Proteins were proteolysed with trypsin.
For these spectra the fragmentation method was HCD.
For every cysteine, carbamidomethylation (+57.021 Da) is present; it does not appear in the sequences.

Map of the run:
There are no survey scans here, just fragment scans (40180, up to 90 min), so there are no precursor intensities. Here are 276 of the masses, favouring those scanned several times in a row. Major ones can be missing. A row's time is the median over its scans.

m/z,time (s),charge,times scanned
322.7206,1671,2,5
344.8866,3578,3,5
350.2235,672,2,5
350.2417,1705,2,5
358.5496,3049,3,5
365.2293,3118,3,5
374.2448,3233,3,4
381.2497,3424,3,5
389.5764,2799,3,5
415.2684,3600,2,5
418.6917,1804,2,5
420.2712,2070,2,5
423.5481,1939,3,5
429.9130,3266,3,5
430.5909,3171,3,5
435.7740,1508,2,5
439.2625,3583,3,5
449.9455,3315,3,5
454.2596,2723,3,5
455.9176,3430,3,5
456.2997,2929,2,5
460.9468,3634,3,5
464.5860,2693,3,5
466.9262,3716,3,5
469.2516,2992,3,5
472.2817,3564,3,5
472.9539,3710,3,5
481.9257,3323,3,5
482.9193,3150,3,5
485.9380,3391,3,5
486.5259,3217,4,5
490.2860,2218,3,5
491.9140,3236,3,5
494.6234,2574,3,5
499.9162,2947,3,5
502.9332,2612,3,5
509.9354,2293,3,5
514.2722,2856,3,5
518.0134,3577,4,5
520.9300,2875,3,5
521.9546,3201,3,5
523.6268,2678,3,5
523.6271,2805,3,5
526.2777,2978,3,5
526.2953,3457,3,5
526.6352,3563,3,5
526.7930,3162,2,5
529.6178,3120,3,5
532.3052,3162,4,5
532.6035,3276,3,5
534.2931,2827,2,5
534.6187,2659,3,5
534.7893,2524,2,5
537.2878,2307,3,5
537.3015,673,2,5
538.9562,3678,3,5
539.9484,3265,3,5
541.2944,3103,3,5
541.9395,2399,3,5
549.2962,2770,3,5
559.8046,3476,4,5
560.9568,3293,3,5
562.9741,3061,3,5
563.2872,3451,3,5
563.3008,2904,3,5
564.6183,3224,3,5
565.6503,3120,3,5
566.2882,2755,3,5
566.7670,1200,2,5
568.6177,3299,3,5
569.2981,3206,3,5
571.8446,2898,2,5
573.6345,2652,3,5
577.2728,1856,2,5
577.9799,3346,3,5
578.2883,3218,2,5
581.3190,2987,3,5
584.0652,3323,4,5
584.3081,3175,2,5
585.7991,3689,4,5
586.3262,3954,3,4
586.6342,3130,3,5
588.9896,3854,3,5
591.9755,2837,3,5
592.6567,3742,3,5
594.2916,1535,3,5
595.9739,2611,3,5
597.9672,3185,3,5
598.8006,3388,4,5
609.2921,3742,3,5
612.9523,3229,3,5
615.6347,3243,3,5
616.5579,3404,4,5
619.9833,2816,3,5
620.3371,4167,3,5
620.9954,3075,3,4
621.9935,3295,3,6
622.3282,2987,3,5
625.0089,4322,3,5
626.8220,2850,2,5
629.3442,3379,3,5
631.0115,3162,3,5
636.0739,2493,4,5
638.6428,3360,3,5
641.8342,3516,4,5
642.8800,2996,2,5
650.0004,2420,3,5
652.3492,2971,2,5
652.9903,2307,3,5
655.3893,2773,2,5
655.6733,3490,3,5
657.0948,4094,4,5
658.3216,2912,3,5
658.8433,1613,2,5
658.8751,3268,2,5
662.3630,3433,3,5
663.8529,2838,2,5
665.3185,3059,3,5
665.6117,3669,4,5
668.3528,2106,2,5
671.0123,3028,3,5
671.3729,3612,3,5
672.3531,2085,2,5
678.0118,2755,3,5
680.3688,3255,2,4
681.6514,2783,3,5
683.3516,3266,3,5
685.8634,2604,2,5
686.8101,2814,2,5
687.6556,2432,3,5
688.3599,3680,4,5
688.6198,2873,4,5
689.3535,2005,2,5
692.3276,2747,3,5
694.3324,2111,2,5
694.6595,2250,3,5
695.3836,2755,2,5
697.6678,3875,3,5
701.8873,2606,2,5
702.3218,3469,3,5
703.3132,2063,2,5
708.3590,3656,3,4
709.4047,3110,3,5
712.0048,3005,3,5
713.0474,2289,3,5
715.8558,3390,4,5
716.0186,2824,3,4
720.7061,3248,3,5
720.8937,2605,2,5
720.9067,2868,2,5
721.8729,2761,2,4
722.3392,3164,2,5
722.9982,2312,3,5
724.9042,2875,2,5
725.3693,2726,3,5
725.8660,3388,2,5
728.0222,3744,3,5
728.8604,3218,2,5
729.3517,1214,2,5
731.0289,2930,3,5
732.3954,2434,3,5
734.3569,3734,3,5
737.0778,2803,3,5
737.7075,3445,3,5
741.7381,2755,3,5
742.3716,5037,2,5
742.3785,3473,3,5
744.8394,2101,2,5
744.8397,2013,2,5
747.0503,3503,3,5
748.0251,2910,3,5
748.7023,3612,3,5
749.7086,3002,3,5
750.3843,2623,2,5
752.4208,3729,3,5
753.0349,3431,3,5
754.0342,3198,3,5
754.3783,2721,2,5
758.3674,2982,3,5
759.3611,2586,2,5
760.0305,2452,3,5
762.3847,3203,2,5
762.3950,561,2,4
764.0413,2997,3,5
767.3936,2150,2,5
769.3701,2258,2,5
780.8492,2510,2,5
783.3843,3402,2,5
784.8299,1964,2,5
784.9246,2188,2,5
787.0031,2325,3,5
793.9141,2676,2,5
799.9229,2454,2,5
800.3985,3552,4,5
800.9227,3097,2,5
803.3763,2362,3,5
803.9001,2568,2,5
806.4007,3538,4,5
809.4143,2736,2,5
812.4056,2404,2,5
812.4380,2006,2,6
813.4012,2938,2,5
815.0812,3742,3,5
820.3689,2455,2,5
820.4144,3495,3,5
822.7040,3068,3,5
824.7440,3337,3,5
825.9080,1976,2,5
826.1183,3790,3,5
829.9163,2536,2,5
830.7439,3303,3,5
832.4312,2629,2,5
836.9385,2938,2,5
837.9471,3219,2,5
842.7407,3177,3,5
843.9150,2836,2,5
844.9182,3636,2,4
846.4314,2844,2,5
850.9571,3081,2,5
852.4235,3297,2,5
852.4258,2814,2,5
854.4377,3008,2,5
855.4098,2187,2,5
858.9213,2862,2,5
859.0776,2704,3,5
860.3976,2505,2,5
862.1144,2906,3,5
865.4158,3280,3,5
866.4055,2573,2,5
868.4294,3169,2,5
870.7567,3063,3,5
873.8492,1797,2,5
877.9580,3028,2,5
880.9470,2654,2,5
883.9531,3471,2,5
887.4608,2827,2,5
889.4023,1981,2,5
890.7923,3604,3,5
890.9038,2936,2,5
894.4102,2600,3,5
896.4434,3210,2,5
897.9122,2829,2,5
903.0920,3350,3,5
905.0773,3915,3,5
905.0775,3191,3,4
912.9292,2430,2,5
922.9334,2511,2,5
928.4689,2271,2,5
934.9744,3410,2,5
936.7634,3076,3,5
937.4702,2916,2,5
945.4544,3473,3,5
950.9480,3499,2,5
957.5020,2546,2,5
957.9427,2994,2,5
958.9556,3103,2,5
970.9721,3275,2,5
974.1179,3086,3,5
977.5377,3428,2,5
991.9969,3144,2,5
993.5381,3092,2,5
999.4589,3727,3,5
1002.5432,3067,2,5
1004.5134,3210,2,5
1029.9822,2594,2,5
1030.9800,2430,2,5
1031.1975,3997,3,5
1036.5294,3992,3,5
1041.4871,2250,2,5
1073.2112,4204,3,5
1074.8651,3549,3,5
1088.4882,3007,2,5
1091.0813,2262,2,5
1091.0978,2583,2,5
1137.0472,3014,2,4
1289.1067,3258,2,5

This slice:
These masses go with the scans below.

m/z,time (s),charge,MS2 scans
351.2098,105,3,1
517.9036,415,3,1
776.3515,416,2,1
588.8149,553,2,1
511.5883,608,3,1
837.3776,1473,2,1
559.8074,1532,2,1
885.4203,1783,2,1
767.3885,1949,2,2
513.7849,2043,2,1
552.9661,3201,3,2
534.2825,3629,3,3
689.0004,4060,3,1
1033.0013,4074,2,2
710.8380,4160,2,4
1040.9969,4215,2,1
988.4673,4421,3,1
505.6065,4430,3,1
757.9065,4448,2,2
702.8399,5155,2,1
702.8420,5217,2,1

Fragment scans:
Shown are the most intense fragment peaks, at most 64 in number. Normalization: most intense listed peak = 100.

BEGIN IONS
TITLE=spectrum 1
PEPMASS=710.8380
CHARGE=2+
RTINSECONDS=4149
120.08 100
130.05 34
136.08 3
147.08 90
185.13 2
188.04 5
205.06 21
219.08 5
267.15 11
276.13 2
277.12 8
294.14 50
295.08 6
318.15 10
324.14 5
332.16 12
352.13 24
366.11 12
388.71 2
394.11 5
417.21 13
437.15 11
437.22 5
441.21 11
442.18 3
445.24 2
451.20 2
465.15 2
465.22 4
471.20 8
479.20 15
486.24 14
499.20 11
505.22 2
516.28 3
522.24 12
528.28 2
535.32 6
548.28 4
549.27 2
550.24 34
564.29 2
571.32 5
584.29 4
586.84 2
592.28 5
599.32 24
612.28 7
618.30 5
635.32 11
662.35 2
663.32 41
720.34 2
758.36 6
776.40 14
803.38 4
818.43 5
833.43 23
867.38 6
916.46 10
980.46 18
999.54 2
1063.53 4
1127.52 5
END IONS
Candidate: LAMM[+31.9898]AIIGM[+15.9949]FFQ
Estimated confidence: 55%
Other possibilities: LAM[+31.9898]MAIIGM[+15.9949]FFQ [35%]
Peak labels under the best match:
147.08 y1
294.14 y2
441.21 y3
758.36 y6
185.13 b2
479.20 b4
550.24 b5
663.32 b6
776.40 b7
833.43 b8
980.46 b9
1127.52 b10
130.05 y1-17
276.13 y2-18
277.12 y2-17
916.46 b9-64
1063.53 b10-64
451.20 a4
522.24 a5
635.32 a6
205.06 internal-GM[+15.9949]
295.08 internal-MM[+31.9898]
318.15 internal-IGM[+15.9949]
352.13 internal-GM[+15.9949]F
366.11 internal-AMM[+31.9898]
437.15 internal-AMM[+31.9898]A
442.18 internal-M[+15.9949]FF
465.22 internal-IGM[+15.9949]F
499.20 internal-GM[+15.9949]FF
120.08 immonium F

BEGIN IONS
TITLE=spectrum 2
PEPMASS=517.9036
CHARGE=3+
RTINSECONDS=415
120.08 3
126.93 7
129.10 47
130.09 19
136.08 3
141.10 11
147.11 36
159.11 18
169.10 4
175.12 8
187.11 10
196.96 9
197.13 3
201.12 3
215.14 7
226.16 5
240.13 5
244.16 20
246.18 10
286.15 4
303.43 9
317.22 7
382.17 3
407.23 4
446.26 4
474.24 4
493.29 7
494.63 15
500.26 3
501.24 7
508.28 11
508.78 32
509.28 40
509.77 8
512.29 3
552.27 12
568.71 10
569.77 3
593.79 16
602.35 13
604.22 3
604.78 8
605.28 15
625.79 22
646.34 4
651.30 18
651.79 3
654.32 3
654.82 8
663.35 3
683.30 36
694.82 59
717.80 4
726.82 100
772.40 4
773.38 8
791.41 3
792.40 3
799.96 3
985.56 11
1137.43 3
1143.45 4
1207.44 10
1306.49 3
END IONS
Candidate: VSDM[+15.9949]GREDAEEAVK
Estimated confidence: 99%
Peak labels:
147.11 y1
246.18 y2
317.22 y3
159.11 y3^2
446.26 y4
646.34 y6
552.27 y10^2
625.79 y11^2
683.30 y12^2
726.82 y13^2
187.11 b2
129.10 y1-18
130.09 y1-17
593.79 y11-64^2
651.30 y12-64^2
694.82 y13-64^2
717.80 y13-18^2
169.10 b2-18

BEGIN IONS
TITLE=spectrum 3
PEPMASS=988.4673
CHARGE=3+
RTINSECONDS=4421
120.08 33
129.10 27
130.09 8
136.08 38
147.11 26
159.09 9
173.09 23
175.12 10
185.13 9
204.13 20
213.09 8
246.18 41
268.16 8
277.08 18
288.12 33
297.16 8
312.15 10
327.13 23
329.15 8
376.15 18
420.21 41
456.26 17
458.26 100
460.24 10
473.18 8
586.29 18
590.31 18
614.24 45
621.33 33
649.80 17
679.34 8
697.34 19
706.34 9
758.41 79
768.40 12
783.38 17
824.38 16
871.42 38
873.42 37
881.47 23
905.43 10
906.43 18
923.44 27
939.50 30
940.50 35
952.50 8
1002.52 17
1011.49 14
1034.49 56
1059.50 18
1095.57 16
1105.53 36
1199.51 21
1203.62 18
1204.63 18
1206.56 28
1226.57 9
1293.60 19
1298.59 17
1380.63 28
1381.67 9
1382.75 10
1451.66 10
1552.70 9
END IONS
Candidate: TADPDNPLVM[+15.9949]EVLTASSTAYSYYPDVK
Estimated confidence: 99%
Peak labels:
147.11 y1
246.18 y2
458.26 y4
621.33 y5
871.42 y7
1034.49 y8
1105.53 y9
1206.56 y10
1293.60 y11
1380.63 y12
1451.66 y13
1552.70 y14
173.09 b2
288.12 b3
614.24 b6
824.38 b8
923.44 b9
1199.51 b11
1298.59 b12
129.10 y1-18
130.09 y1-17
905.43 b9-18
906.43 b9-17
213.09 internal-DP
277.08 internal-M[+15.9949]E
312.15 internal-PDV
327.13 internal-PDN
376.15 internal-VM[+15.9949]E
586.29 internal-PLVM[+15.9949]E
136.08 immonium Y

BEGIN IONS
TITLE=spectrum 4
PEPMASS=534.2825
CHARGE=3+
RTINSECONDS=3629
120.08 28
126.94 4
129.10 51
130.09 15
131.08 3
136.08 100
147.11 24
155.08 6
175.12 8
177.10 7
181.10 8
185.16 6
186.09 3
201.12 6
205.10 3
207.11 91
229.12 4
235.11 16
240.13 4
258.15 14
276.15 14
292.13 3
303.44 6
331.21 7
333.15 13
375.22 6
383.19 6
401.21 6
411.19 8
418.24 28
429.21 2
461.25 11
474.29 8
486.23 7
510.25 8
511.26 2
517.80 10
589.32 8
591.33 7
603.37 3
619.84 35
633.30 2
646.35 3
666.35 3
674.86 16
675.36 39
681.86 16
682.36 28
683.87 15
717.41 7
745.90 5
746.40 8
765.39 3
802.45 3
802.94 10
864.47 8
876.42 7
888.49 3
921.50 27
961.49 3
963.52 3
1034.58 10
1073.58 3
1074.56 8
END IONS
Candidate: AYQGFLGFKDVVEK
Estimated confidence: 75%
Peak labels:
147.11 y1
276.15 y2
375.22 y3
474.29 y4
589.32 y5
717.41 y6
864.47 y7
921.50 y8
461.25 y8^2
1034.58 y9
517.80 y9^2
591.33 y10^2
619.84 y11^2
683.87 y12^2
765.39 y13^2
235.11 b2
129.10 y1-18
130.09 y1-17
258.15 y2-18
674.86 y12-18^2
675.36 y12-17^2
207.11 a2
177.10 internal-GF-28
186.09 internal-QG
201.12 internal-VE-28
205.10 internal-GF
229.12 internal-VE
292.13 internal-YQ
333.15 internal-QGF
120.08 immonium F
136.08 immonium Y

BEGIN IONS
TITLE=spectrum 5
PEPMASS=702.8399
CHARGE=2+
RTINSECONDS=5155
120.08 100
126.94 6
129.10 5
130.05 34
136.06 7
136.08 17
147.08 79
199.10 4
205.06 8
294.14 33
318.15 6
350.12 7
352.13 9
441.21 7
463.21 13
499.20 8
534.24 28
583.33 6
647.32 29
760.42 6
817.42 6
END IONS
Candidate: LAMM[+15.9949]AIIGM[+15.9949]FFQ
Estimated confidence: 55%
Other possibilities: LAM[+15.9949]MAIIGM[+15.9949]FFQ [40%]
Peak labels under the best match:
147.08 y1
294.14 y2
441.21 y3
463.21 b4
534.24 b5
647.32 b6
760.42 b7
817.42 b8
130.05 y1-17
583.33 b6-64
205.06 internal-GM[+15.9949]
318.15 internal-IGM[+15.9949]
350.12 internal-AMM[+15.9949]
352.13 internal-GM[+15.9949]F
499.20 internal-GM[+15.9949]FF
120.08 immonium F

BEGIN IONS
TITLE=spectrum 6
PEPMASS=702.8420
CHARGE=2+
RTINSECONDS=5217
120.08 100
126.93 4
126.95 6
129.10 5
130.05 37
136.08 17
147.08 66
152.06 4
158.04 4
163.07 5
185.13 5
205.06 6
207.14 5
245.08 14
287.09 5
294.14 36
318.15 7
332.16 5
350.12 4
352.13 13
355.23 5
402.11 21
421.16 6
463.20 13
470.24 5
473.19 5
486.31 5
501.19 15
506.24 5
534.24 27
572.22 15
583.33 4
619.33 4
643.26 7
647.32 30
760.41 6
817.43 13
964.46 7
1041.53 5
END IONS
Candidate: LAM[+15.9949]MAIIGM[+15.9949]FFQ
Estimated confidence: 75%
Other possibilities: LAMM[+15.9949]AIIGM[+15.9949]FFQ [25%]
Peak labels under the best match:
147.08 y1
294.14 y2
185.13 b2
332.16 b3
463.20 b4
534.24 b5
647.32 b6
760.41 b7
817.43 b8
964.46 b9
130.05 y1-17
470.24 b5-64
583.33 b6-64
619.33 a6
205.06 internal-GM[+15.9949]
318.15 internal-IGM[+15.9949]
350.12 internal-AM[+15.9949]M
352.13 internal-GM[+15.9949]F
355.23 internal-AIIG
421.16 internal-AM[+15.9949]MA
120.08 immonium F

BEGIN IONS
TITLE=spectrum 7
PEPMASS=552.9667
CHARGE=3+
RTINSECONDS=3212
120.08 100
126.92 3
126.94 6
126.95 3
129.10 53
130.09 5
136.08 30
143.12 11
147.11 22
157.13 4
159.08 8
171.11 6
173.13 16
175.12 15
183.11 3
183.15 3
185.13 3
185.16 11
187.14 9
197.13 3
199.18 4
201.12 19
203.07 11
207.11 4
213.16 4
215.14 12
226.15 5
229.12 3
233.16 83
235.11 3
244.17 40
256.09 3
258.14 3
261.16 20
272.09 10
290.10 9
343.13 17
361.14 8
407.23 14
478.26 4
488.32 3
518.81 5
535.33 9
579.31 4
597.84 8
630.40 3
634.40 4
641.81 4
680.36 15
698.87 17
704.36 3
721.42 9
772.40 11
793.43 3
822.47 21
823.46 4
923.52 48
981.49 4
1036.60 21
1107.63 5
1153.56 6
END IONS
Candidate: LFSDSALTTSVKYPK
Estimated confidence: 99%
Peak labels:
147.11 y1
244.17 y2
407.23 y3
535.33 y4
634.40 y5
721.42 y6
822.47 y7
923.52 y8
1036.60 y9
518.81 y9^2
1107.63 y10
597.84 y11^2
698.87 y13^2
772.40 y14^2
261.16 b2
129.10 y1-18
130.09 y1-17
226.15 y2-18
233.16 a2
157.13 internal-AL-28
159.08 internal-SA
185.13 internal-AL
187.14 internal-LT-28
197.13 internal-LT-18
203.07 internal-SD
207.11 internal-FS-28
215.14 internal-LT
235.11 internal-FS
272.09 internal-SDS-18
290.10 internal-SDS
361.14 internal-SDSA
478.26 internal-SVKY
120.08 immonium F
136.08 immonium Y

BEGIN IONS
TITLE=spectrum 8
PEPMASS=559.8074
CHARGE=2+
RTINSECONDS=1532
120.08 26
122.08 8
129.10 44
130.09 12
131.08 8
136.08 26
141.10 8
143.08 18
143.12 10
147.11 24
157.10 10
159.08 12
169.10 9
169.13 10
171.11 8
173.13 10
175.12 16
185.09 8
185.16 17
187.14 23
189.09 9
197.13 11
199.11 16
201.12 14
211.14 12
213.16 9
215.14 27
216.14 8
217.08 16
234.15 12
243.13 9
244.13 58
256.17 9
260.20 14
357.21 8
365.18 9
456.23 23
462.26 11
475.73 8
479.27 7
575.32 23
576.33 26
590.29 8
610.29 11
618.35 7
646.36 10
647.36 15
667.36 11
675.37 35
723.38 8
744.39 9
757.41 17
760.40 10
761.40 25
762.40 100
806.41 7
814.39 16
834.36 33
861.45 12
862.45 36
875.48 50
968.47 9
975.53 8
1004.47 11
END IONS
Candidate: SGVISGGVSDLK
Estimated confidence: 99%
Peak labels:
147.11 y1
260.20 y2
462.26 y4
618.35 y6
675.37 y7
762.40 y8
875.48 y9
244.13 b3
357.21 b4
744.39 b9
129.10 y1-18
130.09 y1-17
479.27 y10-17^2

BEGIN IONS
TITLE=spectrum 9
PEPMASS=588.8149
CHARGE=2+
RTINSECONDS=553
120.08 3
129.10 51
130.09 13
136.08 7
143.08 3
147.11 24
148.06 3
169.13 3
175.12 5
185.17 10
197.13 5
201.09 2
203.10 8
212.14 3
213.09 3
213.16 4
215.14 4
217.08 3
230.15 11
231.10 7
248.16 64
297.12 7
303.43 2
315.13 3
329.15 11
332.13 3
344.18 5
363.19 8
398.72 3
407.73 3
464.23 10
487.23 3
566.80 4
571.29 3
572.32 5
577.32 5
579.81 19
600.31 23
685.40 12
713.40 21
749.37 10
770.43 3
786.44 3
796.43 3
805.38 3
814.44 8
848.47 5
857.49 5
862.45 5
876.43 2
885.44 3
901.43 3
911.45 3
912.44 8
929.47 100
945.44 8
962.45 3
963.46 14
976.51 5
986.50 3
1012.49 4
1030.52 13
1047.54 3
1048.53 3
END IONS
Candidate: RGDTGIITDTK
Estimated confidence: 99%
Peak labels:
147.11 y1
248.16 y2
363.19 y3
464.23 y4
577.32 y5
848.47 y8
329.15 b3
487.23 b5
600.31 b6
713.40 b7
814.44 b8
407.73 b8^2
929.47 b9
1030.52 b10
129.10 y1-18
130.09 y1-17
230.15 y2-18
796.43 b8-18
398.72 b8-18^2
912.44 b9-17
685.40 a7
786.44 a8
579.81 precursor-18^2
197.13 internal-IT-18
215.14 internal-IT
217.08 internal-DT

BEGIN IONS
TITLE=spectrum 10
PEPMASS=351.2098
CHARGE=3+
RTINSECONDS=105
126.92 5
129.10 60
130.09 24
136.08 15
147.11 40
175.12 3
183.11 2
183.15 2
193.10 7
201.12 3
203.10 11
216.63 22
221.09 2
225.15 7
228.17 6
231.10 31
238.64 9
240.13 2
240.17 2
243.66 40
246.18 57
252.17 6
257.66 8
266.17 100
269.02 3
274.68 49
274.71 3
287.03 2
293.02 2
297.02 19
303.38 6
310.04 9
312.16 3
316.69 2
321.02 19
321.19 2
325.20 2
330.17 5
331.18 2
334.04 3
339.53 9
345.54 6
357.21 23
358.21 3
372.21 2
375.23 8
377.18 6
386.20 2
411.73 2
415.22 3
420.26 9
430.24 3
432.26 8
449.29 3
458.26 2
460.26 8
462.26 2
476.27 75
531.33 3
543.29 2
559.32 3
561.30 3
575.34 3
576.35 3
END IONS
Candidate: KKGYVTEVK
Estimated confidence: 99%
Peak labels:
147.11 y1
246.18 y2
375.23 y3
476.27 y4
238.64 y4^2
575.34 y5
462.26 y8^2
129.10 b2^2
576.35 b5
130.09 y1-17
228.17 y2-18
357.21 y3-18
458.26 y4-18
240.17 b2-17
460.26 b4-17
559.32 b5-17
345.54 precursor-17^3
183.11 internal-VT-18
193.10 internal-GY-28
201.12 internal-VT
203.10 internal-TE-28
221.09 internal-GY
231.10 internal-TE
312.16 internal-VTE-18
330.17 internal-VTE
136.08 immonium Y

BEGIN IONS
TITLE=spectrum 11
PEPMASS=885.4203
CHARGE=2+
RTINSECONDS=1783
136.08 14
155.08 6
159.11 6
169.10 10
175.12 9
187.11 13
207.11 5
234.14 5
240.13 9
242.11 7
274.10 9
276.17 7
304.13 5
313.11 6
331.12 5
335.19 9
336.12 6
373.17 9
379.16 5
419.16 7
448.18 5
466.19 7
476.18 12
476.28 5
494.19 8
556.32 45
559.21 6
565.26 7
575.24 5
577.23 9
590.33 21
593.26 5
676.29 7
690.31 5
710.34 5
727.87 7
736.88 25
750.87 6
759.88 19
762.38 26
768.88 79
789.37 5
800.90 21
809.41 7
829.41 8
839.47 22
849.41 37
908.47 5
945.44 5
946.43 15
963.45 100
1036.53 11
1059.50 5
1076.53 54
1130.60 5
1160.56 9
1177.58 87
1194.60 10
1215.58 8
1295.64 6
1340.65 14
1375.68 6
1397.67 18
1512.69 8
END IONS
Candidate: VSADGYTINSGDNSLTR
Estimated confidence: 75%
Peak labels:
175.12 y1
276.17 y2
476.28 y4
590.33 y5
762.38 y7
849.41 y8
963.45 y9
1076.53 y10
1177.58 y11
1340.65 y12
1397.67 y13
1512.69 y14
187.11 b2
373.17 b4
593.26 b6
945.44 y9-18
946.43 y9-17
1059.50 y10-17
1160.56 y11-17
169.10 b2-18
240.13 b3-18
575.24 b6-18
676.29 b7-18
789.37 b8-18
159.11 a2
565.26 a6
274.10 internal-SAD
331.12 internal-SADG
336.12 internal-DGY
136.08 immonium Y

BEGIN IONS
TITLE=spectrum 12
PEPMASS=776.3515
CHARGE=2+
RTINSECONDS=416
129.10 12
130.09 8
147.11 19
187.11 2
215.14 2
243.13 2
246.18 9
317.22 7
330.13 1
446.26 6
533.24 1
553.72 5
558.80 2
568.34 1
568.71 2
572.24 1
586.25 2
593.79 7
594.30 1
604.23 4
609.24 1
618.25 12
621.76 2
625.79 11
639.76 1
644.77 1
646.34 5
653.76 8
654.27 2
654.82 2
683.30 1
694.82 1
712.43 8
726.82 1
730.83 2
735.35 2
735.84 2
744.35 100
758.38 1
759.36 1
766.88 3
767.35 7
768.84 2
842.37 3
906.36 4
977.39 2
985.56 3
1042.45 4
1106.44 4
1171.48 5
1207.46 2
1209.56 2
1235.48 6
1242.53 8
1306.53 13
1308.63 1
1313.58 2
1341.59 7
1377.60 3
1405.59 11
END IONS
Same neutral mass as scan 2, at another charge and at about the same time. Recurring here: that scan's y1, y2, y3, y4, y6, y11^2, y12^2 and y13^2.
Candidate: VSDM[+15.9949]GREDAEEAVK
Estimated confidence: 99%
Peak labels:
147.11 y1
246.18 y2
317.22 y3
446.26 y4
646.34 y6
625.79 y11^2
683.30 y12^2
726.82 y13^2
187.11 b2
906.36 b8
1106.44 b10
553.72 b10^2
1235.48 b11
618.25 b11^2
1306.53 b12
653.76 b12^2
1405.59 b13
129.10 y1-18
130.09 y1-17
593.79 y11-64^2
694.82 y13-64^2
842.37 b8-64
1042.45 b10-64
1171.48 b11-64
609.24 b11-18^2
1242.53 b12-64
644.77 b12-18^2
1341.59 b13-64
1377.60 a13
744.35 precursor-64^2
767.35 precursor-18^2
330.13 internal-AEE

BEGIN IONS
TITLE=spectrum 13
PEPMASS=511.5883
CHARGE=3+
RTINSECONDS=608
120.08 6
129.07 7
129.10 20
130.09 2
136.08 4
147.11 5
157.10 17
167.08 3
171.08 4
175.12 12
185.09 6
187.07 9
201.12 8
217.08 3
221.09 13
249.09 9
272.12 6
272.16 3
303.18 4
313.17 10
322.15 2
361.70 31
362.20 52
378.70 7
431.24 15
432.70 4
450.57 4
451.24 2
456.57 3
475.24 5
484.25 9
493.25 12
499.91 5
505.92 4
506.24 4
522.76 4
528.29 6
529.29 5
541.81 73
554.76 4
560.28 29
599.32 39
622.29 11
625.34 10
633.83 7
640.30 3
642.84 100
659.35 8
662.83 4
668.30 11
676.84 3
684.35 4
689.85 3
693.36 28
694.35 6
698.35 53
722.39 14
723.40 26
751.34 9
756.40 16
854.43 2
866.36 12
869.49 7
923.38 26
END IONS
Candidate: M[+15.9949]TSDGRLPVEQQR
Estimated confidence: 99%
Peak labels:
175.12 y1
303.18 y2
431.24 y3
560.28 y4
659.35 y5
756.40 y6
378.70 y6^2
869.49 y7
541.81 y9^2
599.32 y10^2
642.84 y11^2
693.36 y12^2
249.09 b2
633.83 y11-18^2
684.35 y12-18^2
185.09 b2-64
272.12 b3-64
221.09 a2

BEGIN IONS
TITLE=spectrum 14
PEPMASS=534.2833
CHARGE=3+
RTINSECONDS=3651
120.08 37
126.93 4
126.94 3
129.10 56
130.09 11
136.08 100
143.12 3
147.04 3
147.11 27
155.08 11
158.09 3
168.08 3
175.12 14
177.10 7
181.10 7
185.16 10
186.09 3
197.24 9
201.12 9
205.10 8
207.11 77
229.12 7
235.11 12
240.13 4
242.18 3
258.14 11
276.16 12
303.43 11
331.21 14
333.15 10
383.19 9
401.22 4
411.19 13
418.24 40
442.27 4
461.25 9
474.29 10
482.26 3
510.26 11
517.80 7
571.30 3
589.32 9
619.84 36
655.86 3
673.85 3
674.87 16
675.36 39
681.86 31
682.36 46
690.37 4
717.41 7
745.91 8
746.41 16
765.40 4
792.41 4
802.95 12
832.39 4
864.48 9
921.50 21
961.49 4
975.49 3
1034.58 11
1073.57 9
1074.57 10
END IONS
Candidate: AYQGFLGFKDVVEK
Estimated confidence: 75%
Peak labels:
147.11 y1
276.16 y2
474.29 y4
589.32 y5
717.41 y6
864.48 y7
921.50 y8
461.25 y8^2
1034.58 y9
517.80 y9^2
619.84 y11^2
765.40 y13^2
235.11 b2
129.10 y1-18
130.09 y1-17
258.14 y2-18
571.30 y5-18
674.87 y12-18^2
675.36 y12-17^2
207.11 a2
158.09 internal-QG-28
177.10 internal-GF-28
186.09 internal-QG
201.12 internal-VE-28
205.10 internal-GF
229.12 internal-VE
333.15 internal-QGF
442.27 internal-KDVV
120.08 immonium F
136.08 immonium Y

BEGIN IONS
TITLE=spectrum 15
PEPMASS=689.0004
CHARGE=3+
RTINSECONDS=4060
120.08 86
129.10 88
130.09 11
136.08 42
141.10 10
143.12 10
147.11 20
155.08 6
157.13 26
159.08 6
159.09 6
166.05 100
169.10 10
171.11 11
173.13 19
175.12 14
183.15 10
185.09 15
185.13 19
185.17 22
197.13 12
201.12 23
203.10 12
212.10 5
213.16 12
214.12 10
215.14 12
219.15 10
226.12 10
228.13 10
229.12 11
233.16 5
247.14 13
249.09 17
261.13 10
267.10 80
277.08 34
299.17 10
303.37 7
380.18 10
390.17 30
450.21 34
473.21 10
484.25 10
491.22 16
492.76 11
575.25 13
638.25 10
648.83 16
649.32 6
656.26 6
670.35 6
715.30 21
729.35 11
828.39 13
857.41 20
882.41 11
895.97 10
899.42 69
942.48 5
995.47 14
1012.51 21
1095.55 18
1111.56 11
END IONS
Candidate: ALKNNENDIVNAIM[+15.9949]ELTM[+15.9949]
Estimated confidence: 99%
Peak labels:
166.05 y1
267.10 y2
380.18 y3
656.26 y5
185.13 b2
670.35 b6
899.42 b8
450.21 b8^2
1012.51 b9
1111.56 b10
648.83 b12^2
203.10 y2-64
249.09 y2-18
491.22 y4-18
638.25 y5-18
995.47 b9-17
157.13 a2
299.17 internal-NAI
390.17 internal-IM[+15.9949]E

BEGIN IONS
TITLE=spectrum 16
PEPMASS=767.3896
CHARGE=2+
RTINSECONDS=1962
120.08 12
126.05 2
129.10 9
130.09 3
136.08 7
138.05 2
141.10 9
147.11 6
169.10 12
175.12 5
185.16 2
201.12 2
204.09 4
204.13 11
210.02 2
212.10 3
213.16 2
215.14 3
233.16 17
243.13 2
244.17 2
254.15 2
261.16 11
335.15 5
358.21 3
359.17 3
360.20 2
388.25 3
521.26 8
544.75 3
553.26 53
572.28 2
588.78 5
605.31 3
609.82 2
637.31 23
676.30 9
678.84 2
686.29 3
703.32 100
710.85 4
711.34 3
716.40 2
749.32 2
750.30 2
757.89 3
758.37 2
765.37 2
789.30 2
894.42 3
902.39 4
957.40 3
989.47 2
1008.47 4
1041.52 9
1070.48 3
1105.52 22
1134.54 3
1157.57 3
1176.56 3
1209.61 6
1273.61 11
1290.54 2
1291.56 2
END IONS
Candidate: IFPAPNEM[+15.9949]TEAIGK
Estimated confidence: 90%
Peak labels:
147.11 y1
204.13 y2
388.25 y4
894.42 y8
1008.47 y9
1105.52 y10
553.26 y10^2
1176.56 y11
588.78 y11^2
1273.61 y12
637.31 y12^2
710.85 y13^2
261.16 b2
358.21 b3
129.10 y1-18
130.09 y1-17
1041.52 y10-64
521.26 y10-64^2
544.75 y10-17^2
1209.61 y12-64
605.31 y12-64^2
678.84 y13-64^2
233.16 a2
758.37 precursor-18^2
141.10 internal-PA-28
169.10 internal-PA
212.10 internal-PN
120.08 immonium F

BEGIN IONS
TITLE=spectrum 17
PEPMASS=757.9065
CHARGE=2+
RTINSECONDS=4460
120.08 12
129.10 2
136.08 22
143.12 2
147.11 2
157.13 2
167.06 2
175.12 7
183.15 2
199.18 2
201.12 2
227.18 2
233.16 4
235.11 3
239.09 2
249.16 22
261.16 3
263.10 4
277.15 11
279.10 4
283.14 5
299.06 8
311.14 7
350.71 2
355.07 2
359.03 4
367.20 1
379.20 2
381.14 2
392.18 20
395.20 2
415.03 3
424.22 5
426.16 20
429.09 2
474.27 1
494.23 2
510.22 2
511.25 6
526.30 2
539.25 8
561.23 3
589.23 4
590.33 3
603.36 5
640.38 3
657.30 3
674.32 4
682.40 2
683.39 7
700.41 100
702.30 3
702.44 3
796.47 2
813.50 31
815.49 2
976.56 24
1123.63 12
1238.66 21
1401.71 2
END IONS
Candidate: IYDFYLPPAFLR
Estimated confidence: 99%
Peak labels:
175.12 y1
603.36 y5
700.41 y6
350.71 y6^2
813.50 y7
976.56 y8
1123.63 y9
1238.66 y10
1401.71 y11
277.15 b2
392.18 b3
539.25 b4
683.39 y6-17
796.47 y7-17
249.16 a2
511.25 a4
233.16 internal-FL-28
235.11 internal-DF-28
261.16 internal-FL
263.10 internal-DF
279.10 internal-YD
283.14 internal-FY-28
311.14 internal-FY
424.22 internal-FYL
426.16 internal-YDF
526.30 internal-PPAFL
589.23 internal-YDFY
120.08 immonium F
136.08 immonium Y

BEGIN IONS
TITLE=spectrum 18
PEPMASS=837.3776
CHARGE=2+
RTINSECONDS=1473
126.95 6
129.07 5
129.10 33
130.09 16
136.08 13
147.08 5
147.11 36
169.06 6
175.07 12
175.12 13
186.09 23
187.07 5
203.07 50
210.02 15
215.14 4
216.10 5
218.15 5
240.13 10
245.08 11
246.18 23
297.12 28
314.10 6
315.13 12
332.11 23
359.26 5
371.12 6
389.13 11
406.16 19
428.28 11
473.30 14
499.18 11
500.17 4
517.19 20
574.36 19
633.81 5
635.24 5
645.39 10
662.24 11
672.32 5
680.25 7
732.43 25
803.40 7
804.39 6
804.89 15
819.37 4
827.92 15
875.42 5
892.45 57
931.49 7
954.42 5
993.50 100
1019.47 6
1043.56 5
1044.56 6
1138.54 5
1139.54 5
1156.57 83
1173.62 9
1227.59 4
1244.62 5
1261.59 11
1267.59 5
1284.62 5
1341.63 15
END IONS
Candidate: SDEGQYTCSATNIVK as its M+1 isotope
Estimated confidence: 99%
Peak labels:
147.11 y1
246.18 y2
359.26 y3
473.30 y4
574.36 y5
645.39 y6
732.43 y7
892.45 y8
993.50 y9
1156.57 y10
1284.62 y11
1341.63 y12
203.07 b2
332.11 b3
389.13 b4
517.19 b5
680.25 b6
129.10 y1-18
130.09 y1-17
875.42 y8-17
1138.54 y10-18
1139.54 y10-17
1267.59 y11-17
633.81 y11-18^2
314.10 b3-18
371.12 b4-18
499.18 b5-18
662.24 b6-18
175.07 a2
169.06 internal-EG-18
186.09 internal-GQ
187.07 internal-EG
216.10 internal-TN
245.08 internal-DE
297.12 internal-EGQ-18
315.13 internal-EGQ
136.08 immonium Y

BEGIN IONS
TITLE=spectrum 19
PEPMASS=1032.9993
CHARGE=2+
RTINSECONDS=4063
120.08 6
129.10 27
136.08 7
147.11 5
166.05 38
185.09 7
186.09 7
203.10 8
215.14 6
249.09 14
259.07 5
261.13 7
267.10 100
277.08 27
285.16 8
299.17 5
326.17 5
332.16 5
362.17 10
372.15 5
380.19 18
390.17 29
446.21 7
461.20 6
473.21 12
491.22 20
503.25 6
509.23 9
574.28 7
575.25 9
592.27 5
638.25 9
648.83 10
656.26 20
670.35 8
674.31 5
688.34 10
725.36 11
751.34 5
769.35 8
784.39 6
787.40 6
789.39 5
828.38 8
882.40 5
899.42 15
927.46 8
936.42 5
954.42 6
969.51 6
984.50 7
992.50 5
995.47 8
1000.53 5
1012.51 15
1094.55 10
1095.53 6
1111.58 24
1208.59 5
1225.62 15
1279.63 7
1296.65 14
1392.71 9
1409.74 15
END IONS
Same neutral mass as scan 15, in a different charge state and at about the same time. The peaks in common include that scan's b8, b9, b10, b12^2, y1, y2, y3 and y5.
Candidate: ALKNNENDIVNAIM[+15.9949]ELTM[+15.9949]
Estimated confidence: 99%
Peak labels:
166.05 y1
267.10 y2
380.19 y3
509.23 y4
656.26 y5
769.35 y6
954.42 y8
670.35 b6
784.39 b7
899.42 b8
1012.51 b9
1111.58 b10
1225.62 b11
1296.65 b12
648.83 b12^2
1409.74 b13
203.10 y2-64
249.09 y2-18
362.17 y3-18
491.22 y4-18
592.27 y5-64
638.25 y5-18
751.34 y6-18
936.42 y8-18
882.40 b8-17
995.47 b9-17
1094.55 b10-17
1208.59 b11-17
1279.63 b12-17
1392.71 b13-17
984.50 a9
186.09 internal-NA
215.14 internal-LT
259.07 internal-M[+15.9949]E-18
261.13 internal-IM[+15.9949]
277.08 internal-M[+15.9949]E
285.16 internal-VNA
299.17 internal-NAI
332.16 internal-AIM[+15.9949]
390.17 internal-IM[+15.9949]E
446.21 internal-NAIM[+15.9949]
461.20 internal-AIM[+15.9949]E
503.25 internal-IM[+15.9949]EL

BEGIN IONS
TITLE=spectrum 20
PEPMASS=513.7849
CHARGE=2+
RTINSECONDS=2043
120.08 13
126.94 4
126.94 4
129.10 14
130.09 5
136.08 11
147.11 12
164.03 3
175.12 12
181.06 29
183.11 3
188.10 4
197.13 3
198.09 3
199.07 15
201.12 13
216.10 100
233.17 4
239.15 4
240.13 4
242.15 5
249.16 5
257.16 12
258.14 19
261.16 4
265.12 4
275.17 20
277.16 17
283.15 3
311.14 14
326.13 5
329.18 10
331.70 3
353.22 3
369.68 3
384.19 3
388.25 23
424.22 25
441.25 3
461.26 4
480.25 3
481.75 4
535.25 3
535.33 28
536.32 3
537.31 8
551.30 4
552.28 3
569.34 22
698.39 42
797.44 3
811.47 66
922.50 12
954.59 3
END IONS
Candidate: SQLYFLQK
Estimated confidence: 99%
Peak labels:
147.11 y1
275.17 y2
388.25 y3
535.33 y4
698.39 y5
811.47 y6
216.10 b2
329.18 b3
129.10 y1-18
130.09 y1-17
257.16 y2-18
258.14 y2-17
922.50 y7-17
198.09 b2-18
199.07 b2-17
188.10 a2
233.17 internal-FL-28
242.15 internal-QL
249.16 internal-LY-28
261.16 internal-FL
277.16 internal-LY
283.15 internal-YF-28
311.14 internal-YF
424.22 internal-LYF
537.31 internal-LYFL
552.28 internal-QLYF
120.08 immonium F
136.08 immonium Y

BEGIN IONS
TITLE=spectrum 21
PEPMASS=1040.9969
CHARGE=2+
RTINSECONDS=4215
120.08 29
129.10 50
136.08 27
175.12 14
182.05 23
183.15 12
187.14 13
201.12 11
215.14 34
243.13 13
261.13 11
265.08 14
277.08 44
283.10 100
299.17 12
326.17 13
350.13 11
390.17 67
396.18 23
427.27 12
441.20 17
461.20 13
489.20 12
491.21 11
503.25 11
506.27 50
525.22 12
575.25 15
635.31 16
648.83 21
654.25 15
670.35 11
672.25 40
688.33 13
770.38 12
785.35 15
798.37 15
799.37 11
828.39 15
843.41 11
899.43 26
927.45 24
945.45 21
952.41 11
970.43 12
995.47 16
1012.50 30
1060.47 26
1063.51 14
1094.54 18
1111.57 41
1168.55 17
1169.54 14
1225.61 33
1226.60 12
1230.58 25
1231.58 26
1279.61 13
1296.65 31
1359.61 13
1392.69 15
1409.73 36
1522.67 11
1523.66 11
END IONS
Relative to scan 19, the neutral mass is about 16.00 Da heavier. Recurring here: scan 19's b6, b8, b9, b10, b11, b12, b12^2 and b13. Moved by the same mass: scan 19's y1 to 182.05, y2 to 283.10, y3 to 396.18, y4 to 525.22, y5 to 672.25.
Candidate: ALKNNENDIVNAIM[+15.9949]ELTM[+31.9898]
Estimated confidence: 90%
Peak labels:
182.05 y1
283.10 y2
396.18 y3
525.22 y4
672.25 y5
785.35 y6
970.43 y8
427.27 b4
670.35 b6
899.43 b8
1012.50 b9
1111.57 b10
1225.61 b11
1296.65 b12
648.83 b12^2
1409.73 b13
843.41 b15^2
265.08 y2-18
654.25 y5-18
952.41 y8-18
1522.67 y13-18
1523.66 y13-17
995.47 b9-17
1094.54 b10-17
1279.61 b12-17
1392.69 b13-17
770.38 b14-17^2
187.14 internal-LT-28
215.14 internal-LT
243.13 internal-EL
261.13 internal-IM[+15.9949]
277.08 internal-M[+15.9949]E
299.17 internal-NAI
390.17 internal-IM[+15.9949]E
461.20 internal-AIM[+15.9949]E
491.21 internal-M[+15.9949]ELT
503.25 internal-IM[+15.9949]EL

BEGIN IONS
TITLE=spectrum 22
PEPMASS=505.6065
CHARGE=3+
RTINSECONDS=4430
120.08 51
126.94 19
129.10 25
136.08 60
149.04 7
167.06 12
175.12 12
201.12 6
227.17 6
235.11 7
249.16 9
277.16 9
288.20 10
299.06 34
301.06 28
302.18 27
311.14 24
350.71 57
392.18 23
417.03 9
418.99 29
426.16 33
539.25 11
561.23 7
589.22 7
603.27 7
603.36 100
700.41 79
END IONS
Same neutral mass as scan 17, at another charge and at about the same time. Recurring here: scan 17's b2, b3, b4, y1, y5, y6 and y6^2.
Candidate: IYDFYLPPAFLR
Estimated confidence: 99%
Peak labels:
175.12 y1
288.20 y2
603.36 y5
302.18 y5^2
700.41 y6
350.71 y6^2
277.16 b2
392.18 b3
539.25 b4
249.16 a2
311.14 internal-FY
426.16 internal-YDF
120.08 immonium F
136.08 immonium Y

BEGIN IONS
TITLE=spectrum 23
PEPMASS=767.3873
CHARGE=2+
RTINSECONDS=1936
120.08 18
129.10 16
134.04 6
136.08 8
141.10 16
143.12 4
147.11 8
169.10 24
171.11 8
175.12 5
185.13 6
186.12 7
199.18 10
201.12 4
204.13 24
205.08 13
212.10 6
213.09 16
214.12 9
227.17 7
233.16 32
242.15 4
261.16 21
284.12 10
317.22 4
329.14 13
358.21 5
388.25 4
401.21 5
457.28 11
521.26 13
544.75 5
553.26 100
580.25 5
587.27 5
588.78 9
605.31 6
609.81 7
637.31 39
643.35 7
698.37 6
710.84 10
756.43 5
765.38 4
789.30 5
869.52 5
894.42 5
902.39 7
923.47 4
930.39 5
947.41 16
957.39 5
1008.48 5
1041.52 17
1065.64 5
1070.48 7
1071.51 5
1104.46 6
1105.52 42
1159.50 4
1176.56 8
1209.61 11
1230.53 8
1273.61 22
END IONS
Same precursor as scan 16 and at about the same time. Shared peaks include that scan's y9, y10, y10^2, y11, y11^2, y12, y12^2 and y13^2.
Candidate: IFPAPNEM[+15.9949]TEAIGK
Estimated confidence: 99%
Peak labels:
147.11 y1
204.13 y2
317.22 y3
388.25 y4
765.38 y7
894.42 y8
1008.48 y9
1105.52 y10
553.26 y10^2
1176.56 y11
588.78 y11^2
1273.61 y12
637.31 y12^2
710.84 y13^2
261.16 b2
358.21 b3
129.10 y1-18
186.12 y2-18
1041.52 y10-64
521.26 y10-64^2
544.75 y10-17^2
1209.61 y12-64
605.31 y12-64^2
233.16 a2
141.10 internal-PA-28
143.12 internal-IG-28
169.10 internal-PA
171.11 internal-IG
185.13 internal-AI
212.10 internal-PN
242.15 internal-AIG
120.08 immonium F

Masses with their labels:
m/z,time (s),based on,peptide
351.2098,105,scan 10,KKGYVTEVK
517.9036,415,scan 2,VSDM[+15.9949]GREDAEEAVK
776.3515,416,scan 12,VSDM[+15.9949]GREDAEEAVK
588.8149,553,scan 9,RGDTGIITDTK
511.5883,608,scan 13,M[+15.9949]TSDGRLPVEQQR
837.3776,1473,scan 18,SDEGQYTCSATNIVK as its M+1 isotope
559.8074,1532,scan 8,SGVISGGVSDLK
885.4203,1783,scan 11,VSADGYTINSGDNSLTR (uncertain)
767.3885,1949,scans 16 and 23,IFPAPNEM[+15.9949]TEAIGK
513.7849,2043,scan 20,SQLYFLQK
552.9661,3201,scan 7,LFSDSALTTSVKYPK
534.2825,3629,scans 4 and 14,AYQGFLGFKDVVEK (uncertain)
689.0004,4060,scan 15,ALKNNENDIVNAIM[+15.9949]ELTM[+15.9949]
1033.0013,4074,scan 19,ALKNNENDIVNAIM[+15.9949]ELTM[+15.9949]
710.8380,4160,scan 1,LAMM[+31.9898]AIIGM[+15.9949]FFQ (site uncertain)
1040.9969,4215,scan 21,ALKNNENDIVNAIM[+15.9949]ELTM[+31.9898]
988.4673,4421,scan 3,TADPDNPLVM[+15.9949]EVLTASSTAYSYYPDVK
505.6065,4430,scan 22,IYDFYLPPAFLR
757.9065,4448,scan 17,IYDFYLPPAFLR
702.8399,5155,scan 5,LAMM[+15.9949]AIIGM[+15.9949]FFQ (site uncertain)
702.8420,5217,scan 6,LAM[+15.9949]MAIIGM[+15.9949]FFQ (site uncertain)